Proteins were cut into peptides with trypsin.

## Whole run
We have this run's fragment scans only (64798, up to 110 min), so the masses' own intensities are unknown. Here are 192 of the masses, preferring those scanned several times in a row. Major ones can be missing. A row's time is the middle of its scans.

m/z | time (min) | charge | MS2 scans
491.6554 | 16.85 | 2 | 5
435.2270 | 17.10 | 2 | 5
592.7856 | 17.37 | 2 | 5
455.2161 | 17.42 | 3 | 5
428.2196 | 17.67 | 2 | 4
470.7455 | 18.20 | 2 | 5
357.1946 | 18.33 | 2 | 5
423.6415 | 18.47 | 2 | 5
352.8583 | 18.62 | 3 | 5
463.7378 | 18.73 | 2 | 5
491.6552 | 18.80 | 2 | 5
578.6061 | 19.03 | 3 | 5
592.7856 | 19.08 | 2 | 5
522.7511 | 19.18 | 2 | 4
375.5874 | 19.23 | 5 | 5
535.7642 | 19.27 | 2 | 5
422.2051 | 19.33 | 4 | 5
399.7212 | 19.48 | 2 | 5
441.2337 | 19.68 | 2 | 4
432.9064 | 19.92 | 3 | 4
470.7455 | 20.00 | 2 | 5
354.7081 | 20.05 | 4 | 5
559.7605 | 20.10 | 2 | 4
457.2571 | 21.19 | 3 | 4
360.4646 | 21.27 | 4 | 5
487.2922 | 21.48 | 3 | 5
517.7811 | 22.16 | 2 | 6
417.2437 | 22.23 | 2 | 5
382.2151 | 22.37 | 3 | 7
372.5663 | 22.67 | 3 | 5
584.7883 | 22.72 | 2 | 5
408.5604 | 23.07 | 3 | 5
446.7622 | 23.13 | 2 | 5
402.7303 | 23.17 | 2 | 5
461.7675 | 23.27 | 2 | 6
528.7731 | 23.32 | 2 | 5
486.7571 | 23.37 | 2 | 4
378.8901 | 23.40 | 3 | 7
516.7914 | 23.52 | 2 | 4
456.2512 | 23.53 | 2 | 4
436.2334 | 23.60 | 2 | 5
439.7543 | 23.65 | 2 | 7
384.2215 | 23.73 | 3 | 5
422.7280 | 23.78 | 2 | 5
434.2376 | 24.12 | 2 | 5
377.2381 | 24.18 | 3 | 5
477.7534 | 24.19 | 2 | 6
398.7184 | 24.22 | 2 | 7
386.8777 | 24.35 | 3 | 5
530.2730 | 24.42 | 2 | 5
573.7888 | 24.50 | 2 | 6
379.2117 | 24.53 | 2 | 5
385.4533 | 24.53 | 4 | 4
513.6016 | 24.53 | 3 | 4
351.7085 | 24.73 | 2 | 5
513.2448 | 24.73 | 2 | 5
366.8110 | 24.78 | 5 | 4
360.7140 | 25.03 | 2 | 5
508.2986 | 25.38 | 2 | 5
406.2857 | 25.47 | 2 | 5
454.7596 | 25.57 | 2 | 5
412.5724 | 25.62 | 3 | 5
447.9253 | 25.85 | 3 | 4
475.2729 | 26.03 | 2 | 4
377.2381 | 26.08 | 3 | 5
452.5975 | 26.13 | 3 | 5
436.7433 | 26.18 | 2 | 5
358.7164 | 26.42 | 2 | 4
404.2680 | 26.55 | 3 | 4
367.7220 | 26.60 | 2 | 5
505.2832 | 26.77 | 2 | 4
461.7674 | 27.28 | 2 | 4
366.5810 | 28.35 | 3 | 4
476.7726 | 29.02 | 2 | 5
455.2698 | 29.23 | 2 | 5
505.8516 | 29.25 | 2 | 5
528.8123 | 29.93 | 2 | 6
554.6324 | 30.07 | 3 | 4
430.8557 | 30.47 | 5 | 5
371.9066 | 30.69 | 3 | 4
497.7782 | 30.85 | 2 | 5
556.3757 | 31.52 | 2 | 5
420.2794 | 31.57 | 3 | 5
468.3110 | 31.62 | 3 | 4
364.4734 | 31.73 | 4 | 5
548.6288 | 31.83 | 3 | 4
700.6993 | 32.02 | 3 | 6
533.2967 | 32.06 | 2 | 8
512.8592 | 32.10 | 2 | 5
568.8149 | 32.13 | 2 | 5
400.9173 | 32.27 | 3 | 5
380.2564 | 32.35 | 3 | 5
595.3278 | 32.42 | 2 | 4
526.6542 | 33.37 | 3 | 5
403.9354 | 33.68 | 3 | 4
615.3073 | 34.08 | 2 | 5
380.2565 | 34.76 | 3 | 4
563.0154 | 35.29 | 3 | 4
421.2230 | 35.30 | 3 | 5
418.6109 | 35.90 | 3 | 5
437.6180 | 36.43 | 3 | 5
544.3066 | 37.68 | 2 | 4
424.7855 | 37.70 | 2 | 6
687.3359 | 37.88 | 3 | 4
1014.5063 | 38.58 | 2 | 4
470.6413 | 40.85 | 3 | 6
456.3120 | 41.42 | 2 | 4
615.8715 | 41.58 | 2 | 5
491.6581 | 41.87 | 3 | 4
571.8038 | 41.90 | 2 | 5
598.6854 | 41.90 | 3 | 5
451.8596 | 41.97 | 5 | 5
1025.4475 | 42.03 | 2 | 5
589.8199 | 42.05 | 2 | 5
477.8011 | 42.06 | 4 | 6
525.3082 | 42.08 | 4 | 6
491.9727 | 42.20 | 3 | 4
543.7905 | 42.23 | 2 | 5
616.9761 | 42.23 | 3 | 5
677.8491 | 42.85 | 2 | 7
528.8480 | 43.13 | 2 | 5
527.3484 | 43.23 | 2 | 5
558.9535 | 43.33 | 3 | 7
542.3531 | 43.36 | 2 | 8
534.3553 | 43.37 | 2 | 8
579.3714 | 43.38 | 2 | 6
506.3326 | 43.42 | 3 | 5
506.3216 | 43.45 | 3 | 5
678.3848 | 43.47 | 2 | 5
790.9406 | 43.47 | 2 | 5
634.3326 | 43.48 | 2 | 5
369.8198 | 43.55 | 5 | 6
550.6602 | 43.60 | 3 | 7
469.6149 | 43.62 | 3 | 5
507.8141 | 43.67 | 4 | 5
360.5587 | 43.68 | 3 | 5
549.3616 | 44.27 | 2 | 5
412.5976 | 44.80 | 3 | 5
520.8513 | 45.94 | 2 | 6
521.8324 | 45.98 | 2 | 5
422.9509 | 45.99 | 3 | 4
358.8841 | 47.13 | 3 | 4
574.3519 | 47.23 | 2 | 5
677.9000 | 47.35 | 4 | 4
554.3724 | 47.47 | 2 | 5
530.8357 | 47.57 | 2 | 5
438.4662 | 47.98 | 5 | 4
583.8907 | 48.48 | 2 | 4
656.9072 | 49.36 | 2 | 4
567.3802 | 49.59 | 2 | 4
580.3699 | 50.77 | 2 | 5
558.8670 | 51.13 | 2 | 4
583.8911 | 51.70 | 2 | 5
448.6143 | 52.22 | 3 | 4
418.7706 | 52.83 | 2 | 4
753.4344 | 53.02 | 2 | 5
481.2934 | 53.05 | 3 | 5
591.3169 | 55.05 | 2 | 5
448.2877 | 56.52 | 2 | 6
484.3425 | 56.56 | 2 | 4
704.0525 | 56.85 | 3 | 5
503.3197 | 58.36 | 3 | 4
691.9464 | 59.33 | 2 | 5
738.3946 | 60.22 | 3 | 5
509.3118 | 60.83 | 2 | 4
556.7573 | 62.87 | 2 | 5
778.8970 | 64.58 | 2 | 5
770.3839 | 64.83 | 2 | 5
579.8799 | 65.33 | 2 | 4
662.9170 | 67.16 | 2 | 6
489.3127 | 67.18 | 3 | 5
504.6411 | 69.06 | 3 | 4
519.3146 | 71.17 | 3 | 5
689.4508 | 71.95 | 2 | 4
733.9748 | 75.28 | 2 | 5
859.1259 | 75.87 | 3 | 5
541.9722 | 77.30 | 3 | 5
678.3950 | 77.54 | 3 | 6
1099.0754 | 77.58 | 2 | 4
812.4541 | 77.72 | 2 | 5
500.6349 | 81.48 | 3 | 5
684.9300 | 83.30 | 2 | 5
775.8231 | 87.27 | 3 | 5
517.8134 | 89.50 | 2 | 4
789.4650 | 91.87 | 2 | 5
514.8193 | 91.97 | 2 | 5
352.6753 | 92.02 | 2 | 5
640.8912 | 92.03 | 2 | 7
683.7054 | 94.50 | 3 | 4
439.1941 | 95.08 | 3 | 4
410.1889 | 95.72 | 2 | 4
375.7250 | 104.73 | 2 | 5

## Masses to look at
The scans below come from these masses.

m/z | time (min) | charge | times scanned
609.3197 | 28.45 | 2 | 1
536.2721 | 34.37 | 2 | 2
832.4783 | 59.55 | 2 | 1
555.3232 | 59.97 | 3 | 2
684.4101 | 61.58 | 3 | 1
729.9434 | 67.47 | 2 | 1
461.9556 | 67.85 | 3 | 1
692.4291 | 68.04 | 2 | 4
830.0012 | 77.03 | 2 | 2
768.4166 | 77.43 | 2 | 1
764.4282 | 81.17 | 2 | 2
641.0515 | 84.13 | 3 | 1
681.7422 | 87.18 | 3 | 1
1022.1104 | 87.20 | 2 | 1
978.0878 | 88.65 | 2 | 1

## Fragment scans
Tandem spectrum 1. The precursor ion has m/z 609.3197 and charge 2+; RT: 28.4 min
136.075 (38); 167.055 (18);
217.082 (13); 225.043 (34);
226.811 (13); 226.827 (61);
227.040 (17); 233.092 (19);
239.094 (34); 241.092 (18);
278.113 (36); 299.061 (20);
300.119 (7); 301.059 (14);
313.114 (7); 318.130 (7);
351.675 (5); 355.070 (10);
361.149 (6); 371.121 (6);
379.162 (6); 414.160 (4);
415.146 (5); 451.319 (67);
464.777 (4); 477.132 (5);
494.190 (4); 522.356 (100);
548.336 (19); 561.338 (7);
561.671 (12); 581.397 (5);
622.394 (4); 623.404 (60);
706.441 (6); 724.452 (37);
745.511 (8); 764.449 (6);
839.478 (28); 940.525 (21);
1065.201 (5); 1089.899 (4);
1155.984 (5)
Explained peaks:
522.356 y2+
451.319 y1+
623.404 y3+
136.075 immonium Y
724.452 y4+
278.113 b2+
839.478 y5+
940.525 y6+
217.082 internal TD
300.119 internal TDT-H2O
318.130 internal TDT
361.149 b3-H2O+
706.441 y4-H2O+
379.162 b3+
494.190 b4+
Sequence: YNTDTTAK[TMTpro] [confident]

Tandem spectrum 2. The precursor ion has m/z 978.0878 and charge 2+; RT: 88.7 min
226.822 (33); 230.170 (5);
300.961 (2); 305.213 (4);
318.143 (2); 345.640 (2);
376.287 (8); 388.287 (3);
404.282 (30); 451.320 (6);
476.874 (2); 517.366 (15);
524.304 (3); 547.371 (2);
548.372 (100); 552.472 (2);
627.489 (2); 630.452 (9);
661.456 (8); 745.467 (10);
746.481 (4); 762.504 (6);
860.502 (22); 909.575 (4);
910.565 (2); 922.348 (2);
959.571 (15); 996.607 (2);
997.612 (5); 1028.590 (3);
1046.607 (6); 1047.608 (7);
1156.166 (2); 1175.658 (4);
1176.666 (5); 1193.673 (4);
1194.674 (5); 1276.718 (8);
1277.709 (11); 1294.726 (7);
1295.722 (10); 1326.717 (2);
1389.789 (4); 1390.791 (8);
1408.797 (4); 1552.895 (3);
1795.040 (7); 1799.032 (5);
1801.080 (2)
Explained peaks:
548.372 y2+
404.282 b1+
860.502 b5+
959.571 b6+
517.366 b2+
1295.722 b9+ 13C
630.452 b3+
1276.718 b9-H2O+
661.456 y3+
376.287 a1+
1047.608 b7+ 13C
1294.726 b9+
1046.607 b7+
451.320 y1+
762.504 y4+
1194.674 b8+ 13C
1176.666 b8-H2O+ 13C
305.213 tag ion
1389.789 b10-H2O+
1193.673 b8+
1175.658 b8-H2O+
909.575 y5+
1028.590 b7-H2O+
996.607 y6+
Sequence: [TMTpro]-VLLDDVSFTIPK[TMTpro] [confident]

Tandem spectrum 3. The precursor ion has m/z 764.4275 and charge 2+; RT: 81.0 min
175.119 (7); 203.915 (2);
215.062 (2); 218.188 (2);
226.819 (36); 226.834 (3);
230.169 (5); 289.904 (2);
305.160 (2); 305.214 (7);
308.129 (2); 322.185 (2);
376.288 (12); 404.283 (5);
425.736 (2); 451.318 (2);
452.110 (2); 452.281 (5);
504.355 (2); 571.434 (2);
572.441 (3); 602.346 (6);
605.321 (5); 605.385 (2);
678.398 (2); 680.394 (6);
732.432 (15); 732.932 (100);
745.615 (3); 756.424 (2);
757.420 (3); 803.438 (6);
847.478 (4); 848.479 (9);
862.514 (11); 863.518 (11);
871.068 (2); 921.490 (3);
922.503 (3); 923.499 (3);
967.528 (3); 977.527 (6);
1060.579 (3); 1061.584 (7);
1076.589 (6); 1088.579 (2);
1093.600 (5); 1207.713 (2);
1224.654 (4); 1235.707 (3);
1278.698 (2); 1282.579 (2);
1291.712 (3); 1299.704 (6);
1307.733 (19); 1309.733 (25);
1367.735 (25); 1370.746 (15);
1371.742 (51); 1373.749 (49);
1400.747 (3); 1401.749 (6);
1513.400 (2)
Explained peaks:
848.479 y8+
175.119 y1+
305.214 tag ion
977.527 y9+
680.394 b3+
1076.589 y10+
452.281 b1+
1093.600 b8+
923.499 b6+
305.160 y2-NH3+
605.385 y5+
322.185 y2+
Sequence: [TMTpro]-FVEGGQ[Deamidated]LGIFR [leaning]

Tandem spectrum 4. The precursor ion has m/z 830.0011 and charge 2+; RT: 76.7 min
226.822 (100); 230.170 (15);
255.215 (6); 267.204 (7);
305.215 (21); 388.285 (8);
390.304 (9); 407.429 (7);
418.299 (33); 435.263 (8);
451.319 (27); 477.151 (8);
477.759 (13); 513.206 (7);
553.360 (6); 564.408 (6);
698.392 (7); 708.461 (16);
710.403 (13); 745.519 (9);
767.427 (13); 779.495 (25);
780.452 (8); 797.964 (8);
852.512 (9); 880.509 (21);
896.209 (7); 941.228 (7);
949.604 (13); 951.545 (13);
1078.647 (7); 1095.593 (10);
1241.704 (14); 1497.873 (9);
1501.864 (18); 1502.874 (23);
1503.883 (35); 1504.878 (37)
Explained peaks:
418.299 b1+
451.319 y1+
779.495 y5+
305.215 tag ion
880.509 b5+
708.461 y4+
1241.704 y9+
951.545 b6+
949.604 y7+
767.427 b4+
710.403 b3+
1095.593 b8+
852.512 a5+
390.304 a1+
1078.647 y8+
553.360 a2+
564.408 y2+
Sequence: [TMTpro]-LYEGLASGLK[TMTpro] [confident]

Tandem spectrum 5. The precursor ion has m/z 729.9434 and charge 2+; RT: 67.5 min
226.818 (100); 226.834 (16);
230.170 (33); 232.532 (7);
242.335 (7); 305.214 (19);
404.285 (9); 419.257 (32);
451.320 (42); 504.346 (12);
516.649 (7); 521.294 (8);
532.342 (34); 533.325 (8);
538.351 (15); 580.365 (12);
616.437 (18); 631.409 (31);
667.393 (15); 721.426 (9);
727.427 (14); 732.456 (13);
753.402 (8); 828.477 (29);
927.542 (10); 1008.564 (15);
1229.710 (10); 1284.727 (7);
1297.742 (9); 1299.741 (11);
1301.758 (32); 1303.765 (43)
Explained peaks:
451.320 y1+
532.342 b2+
419.257 b1+
631.409 b3+
828.477 y4+
305.214 tag ion
1008.564 b6+
727.427 y3+
732.456 b4+
580.365 y2+
504.346 a2+
927.542 y5+
721.426 precursor-NH3++
Sequence: [TMTpro]-NLVTFEK[TMTpro] [confident]

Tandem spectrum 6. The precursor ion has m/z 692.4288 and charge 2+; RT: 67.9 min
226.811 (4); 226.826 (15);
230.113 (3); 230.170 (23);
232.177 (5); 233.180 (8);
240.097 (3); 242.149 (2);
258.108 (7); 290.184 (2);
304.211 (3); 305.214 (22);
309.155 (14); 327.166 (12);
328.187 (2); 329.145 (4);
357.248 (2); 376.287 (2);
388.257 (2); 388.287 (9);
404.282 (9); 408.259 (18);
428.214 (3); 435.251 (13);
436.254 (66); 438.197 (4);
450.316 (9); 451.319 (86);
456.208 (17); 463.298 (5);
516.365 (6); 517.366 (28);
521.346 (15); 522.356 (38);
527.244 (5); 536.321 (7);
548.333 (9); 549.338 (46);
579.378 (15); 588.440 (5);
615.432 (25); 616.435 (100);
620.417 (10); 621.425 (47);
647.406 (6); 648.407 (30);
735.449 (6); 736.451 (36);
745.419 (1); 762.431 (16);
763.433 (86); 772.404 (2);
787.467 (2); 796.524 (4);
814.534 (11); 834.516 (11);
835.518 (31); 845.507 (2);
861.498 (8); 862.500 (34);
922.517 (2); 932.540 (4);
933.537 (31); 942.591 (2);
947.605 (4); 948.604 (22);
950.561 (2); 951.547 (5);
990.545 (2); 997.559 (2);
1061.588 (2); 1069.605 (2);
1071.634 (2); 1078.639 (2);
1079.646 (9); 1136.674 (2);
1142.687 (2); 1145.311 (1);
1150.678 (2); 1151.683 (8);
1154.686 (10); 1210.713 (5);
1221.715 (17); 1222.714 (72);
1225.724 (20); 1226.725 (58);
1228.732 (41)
Explained peaks:
451.319 y1+
763.433 b4+
436.254 b1+
621.425 y3+
549.338 b2+
522.356 y2+
736.451 y4+
862.500 b5+
933.537 b6+
835.518 y5+
648.407 b3+
305.214 tag ion
948.604 y6+
408.259 a1+
521.346 a2+
620.417 a3+
328.187 internal LVD
745.419 b4-H2O+
Sequence: [TMTpro]-MLVDVAK[TMTpro] [tentative] or [TMTpro]-MIVDVAK[TMTpro] [doubtful]

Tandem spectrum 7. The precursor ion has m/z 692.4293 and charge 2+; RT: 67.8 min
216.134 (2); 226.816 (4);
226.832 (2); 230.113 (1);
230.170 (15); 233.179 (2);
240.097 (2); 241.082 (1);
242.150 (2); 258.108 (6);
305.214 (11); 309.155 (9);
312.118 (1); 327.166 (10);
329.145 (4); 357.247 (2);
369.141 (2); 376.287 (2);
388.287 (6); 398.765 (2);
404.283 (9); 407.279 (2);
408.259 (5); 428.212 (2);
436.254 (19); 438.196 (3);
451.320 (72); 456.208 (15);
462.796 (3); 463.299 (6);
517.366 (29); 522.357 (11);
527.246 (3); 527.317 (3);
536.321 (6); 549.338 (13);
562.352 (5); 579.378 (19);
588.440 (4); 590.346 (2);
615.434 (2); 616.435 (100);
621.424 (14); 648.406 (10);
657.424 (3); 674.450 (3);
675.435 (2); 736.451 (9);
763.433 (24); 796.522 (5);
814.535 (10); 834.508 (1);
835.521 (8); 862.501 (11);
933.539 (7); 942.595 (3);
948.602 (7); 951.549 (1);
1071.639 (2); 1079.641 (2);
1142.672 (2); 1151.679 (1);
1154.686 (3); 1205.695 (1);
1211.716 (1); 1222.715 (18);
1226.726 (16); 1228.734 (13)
Explained peaks:
451.320 y1+
763.433 b4+
436.254 b1+
621.424 y3+
549.338 b2+
522.357 y2+
305.214 tag ion
862.501 b5+
648.406 b3+
736.451 y4+
835.521 y5+
933.539 b6+
948.602 y6+
408.259 a1+
834.508 a5+
Sequence: [TMTpro]-MLVDVAK[TMTpro] [tentative] or [TMTpro]-MIVDVAK[TMTpro] [doubtful]

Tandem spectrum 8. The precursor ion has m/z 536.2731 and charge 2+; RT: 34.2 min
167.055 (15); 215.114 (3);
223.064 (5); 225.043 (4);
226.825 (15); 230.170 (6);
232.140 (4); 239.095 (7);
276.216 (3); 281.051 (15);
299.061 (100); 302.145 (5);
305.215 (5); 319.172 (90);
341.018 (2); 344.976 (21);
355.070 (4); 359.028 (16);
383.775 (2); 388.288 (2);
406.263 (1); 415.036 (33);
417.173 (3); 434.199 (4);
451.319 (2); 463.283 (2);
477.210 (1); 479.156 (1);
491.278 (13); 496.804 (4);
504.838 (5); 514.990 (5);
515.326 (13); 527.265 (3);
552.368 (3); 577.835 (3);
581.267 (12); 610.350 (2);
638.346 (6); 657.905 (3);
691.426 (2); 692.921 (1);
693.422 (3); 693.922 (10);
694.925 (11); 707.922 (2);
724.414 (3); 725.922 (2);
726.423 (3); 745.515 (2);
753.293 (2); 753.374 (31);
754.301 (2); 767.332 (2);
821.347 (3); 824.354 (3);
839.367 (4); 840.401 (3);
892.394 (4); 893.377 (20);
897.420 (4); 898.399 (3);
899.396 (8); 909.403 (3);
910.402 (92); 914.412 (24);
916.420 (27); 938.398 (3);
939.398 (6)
Explained peaks:
319.172 y3+
753.374 b4+
491.278 b2+
581.267 y5+
638.346 b3+
302.145 y3-NH3+
305.215 tag ion
897.420 b6+
232.140 y2+
434.199 y4+
215.114 y2-NH3+
840.401 b5+
417.173 y4-NH3+
527.265 precursor-H2O++
610.350 a3+
463.283 a2+
Sequence: [TMTpro]-GEFDSGR [confident]

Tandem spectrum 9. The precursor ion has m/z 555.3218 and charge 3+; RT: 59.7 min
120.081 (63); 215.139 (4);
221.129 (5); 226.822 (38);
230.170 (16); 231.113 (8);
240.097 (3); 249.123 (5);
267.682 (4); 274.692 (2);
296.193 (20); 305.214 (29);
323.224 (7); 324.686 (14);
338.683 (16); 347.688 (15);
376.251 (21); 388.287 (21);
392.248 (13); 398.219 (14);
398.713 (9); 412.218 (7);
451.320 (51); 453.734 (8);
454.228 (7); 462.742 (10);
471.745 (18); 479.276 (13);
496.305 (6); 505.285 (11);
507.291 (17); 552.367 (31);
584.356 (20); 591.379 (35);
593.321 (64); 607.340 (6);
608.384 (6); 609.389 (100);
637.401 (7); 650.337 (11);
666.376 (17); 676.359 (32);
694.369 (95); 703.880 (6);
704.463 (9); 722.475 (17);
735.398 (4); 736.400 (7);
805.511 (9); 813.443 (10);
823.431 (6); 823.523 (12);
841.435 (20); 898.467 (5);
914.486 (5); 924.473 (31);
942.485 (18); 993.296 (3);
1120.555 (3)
Explained peaks:
609.389 y3+
694.369 b4+
593.321 b3+
120.081 immonium F
451.320 y1+
591.379 y3-H2O+
676.359 b4-H2O+
552.367 y2+
924.473 b6-H2O+
305.214 tag ion
296.193 y3-H2O++
841.435 b5+
942.485 b6+
666.376 a4+
722.475 y4+
392.248 b1+
479.276 b2+
823.523 y5+
813.443 a5+
704.463 y4-H2O+
805.511 y5-H2O+
231.113 internal TF-H2O
823.431 b5-H2O+
221.129 internal TF-CO
249.123 internal TF
914.486 a6+
267.682 y2-H2O++
215.139 internal TL
Sequence: [TMTpro]-SSNTFTLGTK[TMTpro] [confident]

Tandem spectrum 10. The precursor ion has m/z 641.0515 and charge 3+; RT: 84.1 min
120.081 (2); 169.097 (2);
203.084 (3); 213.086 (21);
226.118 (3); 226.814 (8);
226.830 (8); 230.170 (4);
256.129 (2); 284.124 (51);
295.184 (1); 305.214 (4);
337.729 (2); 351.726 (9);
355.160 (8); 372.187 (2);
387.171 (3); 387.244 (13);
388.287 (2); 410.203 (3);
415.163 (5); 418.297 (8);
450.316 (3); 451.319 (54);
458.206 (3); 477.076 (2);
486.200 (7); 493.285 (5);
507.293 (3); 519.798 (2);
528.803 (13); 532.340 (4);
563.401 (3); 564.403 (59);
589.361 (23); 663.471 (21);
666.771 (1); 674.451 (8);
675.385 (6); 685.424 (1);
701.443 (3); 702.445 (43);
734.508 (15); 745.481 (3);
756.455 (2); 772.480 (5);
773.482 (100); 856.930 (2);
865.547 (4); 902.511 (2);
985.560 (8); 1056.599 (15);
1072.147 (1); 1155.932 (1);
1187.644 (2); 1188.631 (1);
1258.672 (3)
Explained peaks:
773.482 b5+
564.403 y2+
451.319 y1+
284.124 internal APD
702.445 b4+
589.361 b3+
663.471 y3+
213.086 internal PD
1056.599 b8+
734.508 y4+
674.451 a4+
418.297 b1+
985.560 b7+
355.160 internal APDA
486.200 internal PDAMA
415.163 internal PDAM
305.214 tag ion
532.340 b2+
865.547 y5+
1258.672 b10+
203.084 internal AM
169.097 internal AP
756.455 b5-NH3+
1187.644 b9+
685.424 b4-NH3+
Sequence: [TMTpro]-INGIAPDAMAVLK[TMTpro] [confident]

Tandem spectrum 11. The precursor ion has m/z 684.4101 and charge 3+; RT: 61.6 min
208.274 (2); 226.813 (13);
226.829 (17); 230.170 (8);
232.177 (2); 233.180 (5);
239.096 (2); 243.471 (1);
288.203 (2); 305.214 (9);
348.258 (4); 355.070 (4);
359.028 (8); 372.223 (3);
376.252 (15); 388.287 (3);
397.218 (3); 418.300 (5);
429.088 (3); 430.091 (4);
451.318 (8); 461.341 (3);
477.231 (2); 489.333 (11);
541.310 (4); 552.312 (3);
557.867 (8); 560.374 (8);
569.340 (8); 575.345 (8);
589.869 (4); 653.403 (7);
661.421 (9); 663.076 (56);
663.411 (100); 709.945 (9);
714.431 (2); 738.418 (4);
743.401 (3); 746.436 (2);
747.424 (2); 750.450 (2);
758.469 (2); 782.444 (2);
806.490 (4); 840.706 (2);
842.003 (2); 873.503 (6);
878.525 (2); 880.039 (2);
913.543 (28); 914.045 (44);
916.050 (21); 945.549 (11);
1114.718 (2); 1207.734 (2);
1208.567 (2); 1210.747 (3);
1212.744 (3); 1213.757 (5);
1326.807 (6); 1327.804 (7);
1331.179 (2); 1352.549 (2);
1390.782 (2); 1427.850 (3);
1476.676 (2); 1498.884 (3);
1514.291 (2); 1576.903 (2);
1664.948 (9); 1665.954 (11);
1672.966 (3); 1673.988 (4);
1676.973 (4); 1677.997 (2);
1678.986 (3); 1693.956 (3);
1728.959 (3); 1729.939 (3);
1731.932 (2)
Explained peaks:
663.411 precursor-CH4SO+++ 13C
663.076 precursor-CH4SO+++
376.252 b1+
489.333 b2+
709.945 b8++
661.421 b4+
305.214 tag ion
569.340 y5-CH4SO+
557.867 y7-CH4SO++
560.374 b3+
1327.804 y9-CH4SO+ 13C
653.403 b7++
1326.807 y9-CH4SO+
873.503 b6+
589.869 y7++
348.258 a1+
1498.884 y11-CH4SO+
461.341 a2+
372.223 y3-NH3+
1427.850 y10-CH4SO+
288.203 y2+
746.436 y6+
1390.782 y9+
758.469 b5+
Sequence: [TMTpro]-AIATPDK[TMTpro]LPM[Oxidation]TIR [confident]

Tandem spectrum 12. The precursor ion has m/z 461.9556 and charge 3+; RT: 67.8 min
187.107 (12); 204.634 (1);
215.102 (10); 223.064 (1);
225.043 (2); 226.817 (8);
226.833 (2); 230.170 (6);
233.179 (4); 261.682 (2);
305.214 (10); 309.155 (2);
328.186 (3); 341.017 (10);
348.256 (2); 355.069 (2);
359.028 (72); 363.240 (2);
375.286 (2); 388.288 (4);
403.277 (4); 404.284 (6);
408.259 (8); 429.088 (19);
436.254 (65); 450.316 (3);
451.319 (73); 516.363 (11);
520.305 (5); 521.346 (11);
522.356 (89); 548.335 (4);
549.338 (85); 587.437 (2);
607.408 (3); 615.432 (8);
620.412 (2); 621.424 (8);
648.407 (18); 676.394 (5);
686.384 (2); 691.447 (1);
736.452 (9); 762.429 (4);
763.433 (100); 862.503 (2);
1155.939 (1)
Explained peaks:
763.433 b4+
522.356 y2+
549.338 b2+
451.319 y1+
436.254 b1+
648.407 b3+
187.107 internal VD-CO
521.346 a2+
215.102 internal VD
305.214 tag ion
736.452 y4+
408.259 a1+
621.424 y3+
328.186 internal LVD
862.503 b5+
261.682 y2++
620.412 a3+
Sequence: [TMTpro]-MLVDVAK[TMTpro] [tentative] or [TMTpro]-MIVDVAK[TMTpro] [doubtful]

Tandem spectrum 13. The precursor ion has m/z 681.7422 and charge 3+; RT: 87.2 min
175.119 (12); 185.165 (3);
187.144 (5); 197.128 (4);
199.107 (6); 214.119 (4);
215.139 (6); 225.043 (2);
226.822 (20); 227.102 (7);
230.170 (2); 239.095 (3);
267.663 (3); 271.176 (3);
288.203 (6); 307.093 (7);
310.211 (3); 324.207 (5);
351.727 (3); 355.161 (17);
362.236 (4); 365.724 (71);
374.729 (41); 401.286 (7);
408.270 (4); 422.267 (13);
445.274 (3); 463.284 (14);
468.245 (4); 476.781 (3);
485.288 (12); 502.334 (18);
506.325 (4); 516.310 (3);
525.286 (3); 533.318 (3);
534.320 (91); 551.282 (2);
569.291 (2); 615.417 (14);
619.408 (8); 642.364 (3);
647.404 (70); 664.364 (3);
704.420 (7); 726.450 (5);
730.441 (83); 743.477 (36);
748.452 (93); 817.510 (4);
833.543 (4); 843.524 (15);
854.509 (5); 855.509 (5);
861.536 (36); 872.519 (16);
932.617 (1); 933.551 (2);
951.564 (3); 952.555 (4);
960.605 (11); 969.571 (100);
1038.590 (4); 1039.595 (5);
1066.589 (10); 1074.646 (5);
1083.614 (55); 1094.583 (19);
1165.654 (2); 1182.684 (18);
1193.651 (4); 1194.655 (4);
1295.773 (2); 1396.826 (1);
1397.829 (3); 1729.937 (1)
Explained peaks:
969.571 y8+
748.452 b5+
534.320 b3+
730.441 b5-H2O+
647.404 b4+
1083.614 y9+
743.477 y6+
861.536 b6+
1182.684 y10+
502.334 y4+
355.161 internal PEQ
872.519 y7+
843.524 b6-H2O+
615.417 y5+
463.284 b2+
175.119 y1+
485.288 y8++
960.605 b7+
1066.589 y9-NH3+
619.408 a4+
227.102 internal PE
401.286 y3+
199.107 internal PE-CO
288.203 y2+
215.139 internal IT
187.144 internal IT-CO
1074.646 b8+
726.450 y6-NH3+
855.509 y7-H2O+ 13C
854.509 y7-H2O+
506.325 a3+
468.245 internal PEQL
833.543 a6+
214.119 internal VN
197.128 internal IT-H2O
362.236 b1+
951.564 y8-H2O+
476.781 y8-NH3++
516.310 b3-H2O+
271.176 y2-NH3+
445.274 b2-H2O+
569.291 internal PEQLT
1295.773 y11+
1165.654 y10-NH3+
1396.826 y12+
Sequence: [TMTpro]-GTAITLVNPEQLTLLR [confident]

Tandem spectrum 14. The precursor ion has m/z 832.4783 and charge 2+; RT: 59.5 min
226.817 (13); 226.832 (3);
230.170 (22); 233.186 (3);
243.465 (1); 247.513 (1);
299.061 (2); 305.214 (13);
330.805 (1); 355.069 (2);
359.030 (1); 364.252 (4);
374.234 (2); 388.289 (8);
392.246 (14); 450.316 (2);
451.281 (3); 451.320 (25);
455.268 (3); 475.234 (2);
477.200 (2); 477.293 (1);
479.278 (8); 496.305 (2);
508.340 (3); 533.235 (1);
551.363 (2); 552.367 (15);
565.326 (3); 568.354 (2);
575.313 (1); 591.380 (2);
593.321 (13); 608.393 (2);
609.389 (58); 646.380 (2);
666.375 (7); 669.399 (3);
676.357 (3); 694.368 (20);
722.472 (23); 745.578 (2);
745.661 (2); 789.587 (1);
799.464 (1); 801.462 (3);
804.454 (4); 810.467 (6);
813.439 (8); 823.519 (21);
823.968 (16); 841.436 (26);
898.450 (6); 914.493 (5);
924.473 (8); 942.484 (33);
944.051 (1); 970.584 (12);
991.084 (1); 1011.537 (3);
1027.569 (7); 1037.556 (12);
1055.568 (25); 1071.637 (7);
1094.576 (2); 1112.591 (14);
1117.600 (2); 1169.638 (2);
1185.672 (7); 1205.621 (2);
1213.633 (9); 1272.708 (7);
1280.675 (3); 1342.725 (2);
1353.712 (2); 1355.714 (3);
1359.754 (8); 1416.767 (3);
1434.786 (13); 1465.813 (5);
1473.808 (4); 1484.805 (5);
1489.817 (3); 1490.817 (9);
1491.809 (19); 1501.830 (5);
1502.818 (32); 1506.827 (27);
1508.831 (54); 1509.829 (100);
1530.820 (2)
Same neutral mass as scan 9, at another charge and at about the same time. The peaks in common include that scan's b4+, b5+, b6+, y1+, y2+, y3+, y4+ and y5+.
Explained peaks:
609.389 y3+
942.484 b6+
841.436 b5+
451.320 y1+
1055.568 b7+
722.472 y4+
823.519 y5+
694.368 b4+
823.968 precursor-NH3++
552.367 y2+
392.246 b1+
1112.591 b8+
305.214 tag ion
593.321 b3+
1037.556 b7-H2O+
970.584 y6+
1213.633 b9+
813.439 a5+
924.473 b6-H2O+
479.278 b2+
1071.637 y7+
666.375 a4+
1272.708 y9+
1185.672 y8+
1027.569 a7+
914.493 a6+
364.252 a1+
676.357 b4-H2O+
451.281 a2+
565.326 a3+
591.380 y3-H2O+
1094.576 b8-H2O+
575.313 b3-H2O+
Sequence: [TMTpro]-SSNTFTLGTK[TMTpro] [confident]

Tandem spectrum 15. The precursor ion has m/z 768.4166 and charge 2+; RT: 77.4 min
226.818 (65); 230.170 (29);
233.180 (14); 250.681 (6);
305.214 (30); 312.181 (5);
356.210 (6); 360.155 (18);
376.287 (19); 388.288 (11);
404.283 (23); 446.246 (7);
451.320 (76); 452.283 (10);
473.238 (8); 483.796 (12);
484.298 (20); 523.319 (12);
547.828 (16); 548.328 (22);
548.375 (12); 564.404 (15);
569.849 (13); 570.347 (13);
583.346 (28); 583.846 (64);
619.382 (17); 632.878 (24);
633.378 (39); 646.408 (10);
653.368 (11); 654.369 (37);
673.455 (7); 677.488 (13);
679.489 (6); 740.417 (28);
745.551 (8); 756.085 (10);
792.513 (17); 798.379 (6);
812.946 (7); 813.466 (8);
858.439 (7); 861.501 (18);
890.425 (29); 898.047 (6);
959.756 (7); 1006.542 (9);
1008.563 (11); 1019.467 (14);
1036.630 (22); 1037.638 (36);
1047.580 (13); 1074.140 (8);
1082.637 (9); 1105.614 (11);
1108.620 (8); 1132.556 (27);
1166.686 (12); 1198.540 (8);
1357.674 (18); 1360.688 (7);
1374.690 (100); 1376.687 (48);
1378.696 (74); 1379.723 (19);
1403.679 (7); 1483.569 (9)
Explained peaks:
305.214 tag ion
890.425 y8+
1132.556 y10+
404.283 b1+
376.287 a1+
861.501 b6+
1019.467 y9+
1047.580 b7+
646.408 b3+
Sequence: [TMTpro]-VLEGGTWWAGR [leaning]

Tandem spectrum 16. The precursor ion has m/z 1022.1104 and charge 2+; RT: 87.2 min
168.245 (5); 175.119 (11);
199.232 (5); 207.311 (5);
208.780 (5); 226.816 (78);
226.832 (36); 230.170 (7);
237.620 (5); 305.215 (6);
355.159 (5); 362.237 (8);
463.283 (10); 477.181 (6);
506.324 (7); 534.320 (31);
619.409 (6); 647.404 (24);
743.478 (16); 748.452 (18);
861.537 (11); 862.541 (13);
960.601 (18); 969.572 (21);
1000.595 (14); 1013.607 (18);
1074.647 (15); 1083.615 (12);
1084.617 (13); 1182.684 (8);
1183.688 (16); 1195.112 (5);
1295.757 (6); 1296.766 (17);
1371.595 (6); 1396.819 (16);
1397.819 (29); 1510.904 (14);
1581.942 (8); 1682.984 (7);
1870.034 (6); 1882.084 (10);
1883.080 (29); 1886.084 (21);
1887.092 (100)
The same neutral mass as scan 13, at another charge and at about the same time. Shared peaks include scan 13's b8+, y1+, y6+, y8+, y9+, y10+, y11+ and y12+.
Explained peaks:
534.320 b3+
647.404 b4+
969.572 y8+
748.452 b5+
960.601 b7+
743.478 y6+
1396.819 y12+
1074.647 b8+
1084.617 y9+ 13C
1083.615 y9+
861.537 b6+
175.119 y1+
463.283 b2+
362.237 b1+
1182.684 y10+
506.324 a3+
1295.757 y11+
619.409 a4+
305.215 tag ion
355.159 internal PEQ
Sequence: [TMTpro]-GTAITLVNPEQLTLLR [confident]

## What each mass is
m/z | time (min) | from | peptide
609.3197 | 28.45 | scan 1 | YNTDTTAK[TMTpro]
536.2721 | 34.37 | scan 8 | [TMTpro]-GEFDSGR
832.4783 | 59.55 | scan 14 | [TMTpro]-SSNTFTLGTK[TMTpro]
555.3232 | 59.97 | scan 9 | [TMTpro]-SSNTFTLGTK[TMTpro]
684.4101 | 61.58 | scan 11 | [TMTpro]-AIATPDK[TMTpro]LPM[Oxidation]TIR
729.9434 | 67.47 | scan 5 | [TMTpro]-NLVTFEK[TMTpro]
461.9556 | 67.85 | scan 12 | [TMTpro]-MLVDVAK[TMTpro] (I or L uncertain)
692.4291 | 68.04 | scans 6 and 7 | [TMTpro]-MLVDVAK[TMTpro] (I or L uncertain)
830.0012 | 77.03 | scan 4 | [TMTpro]-LYEGLASGLK[TMTpro]
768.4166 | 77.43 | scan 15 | [TMTpro]-VLEGGTWWAGR (uncertain)
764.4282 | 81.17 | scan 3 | [TMTpro]-FVEGGQ[Deamidated]LGIFR (uncertain)
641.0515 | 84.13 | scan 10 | [TMTpro]-INGIAPDAMAVLK[TMTpro]
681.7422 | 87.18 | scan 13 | [TMTpro]-GTAITLVNPEQLTLLR
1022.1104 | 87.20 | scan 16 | [TMTpro]-GTAITLVNPEQLTLLR
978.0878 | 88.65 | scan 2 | [TMTpro]-VLLDDVSFTIPK[TMTpro]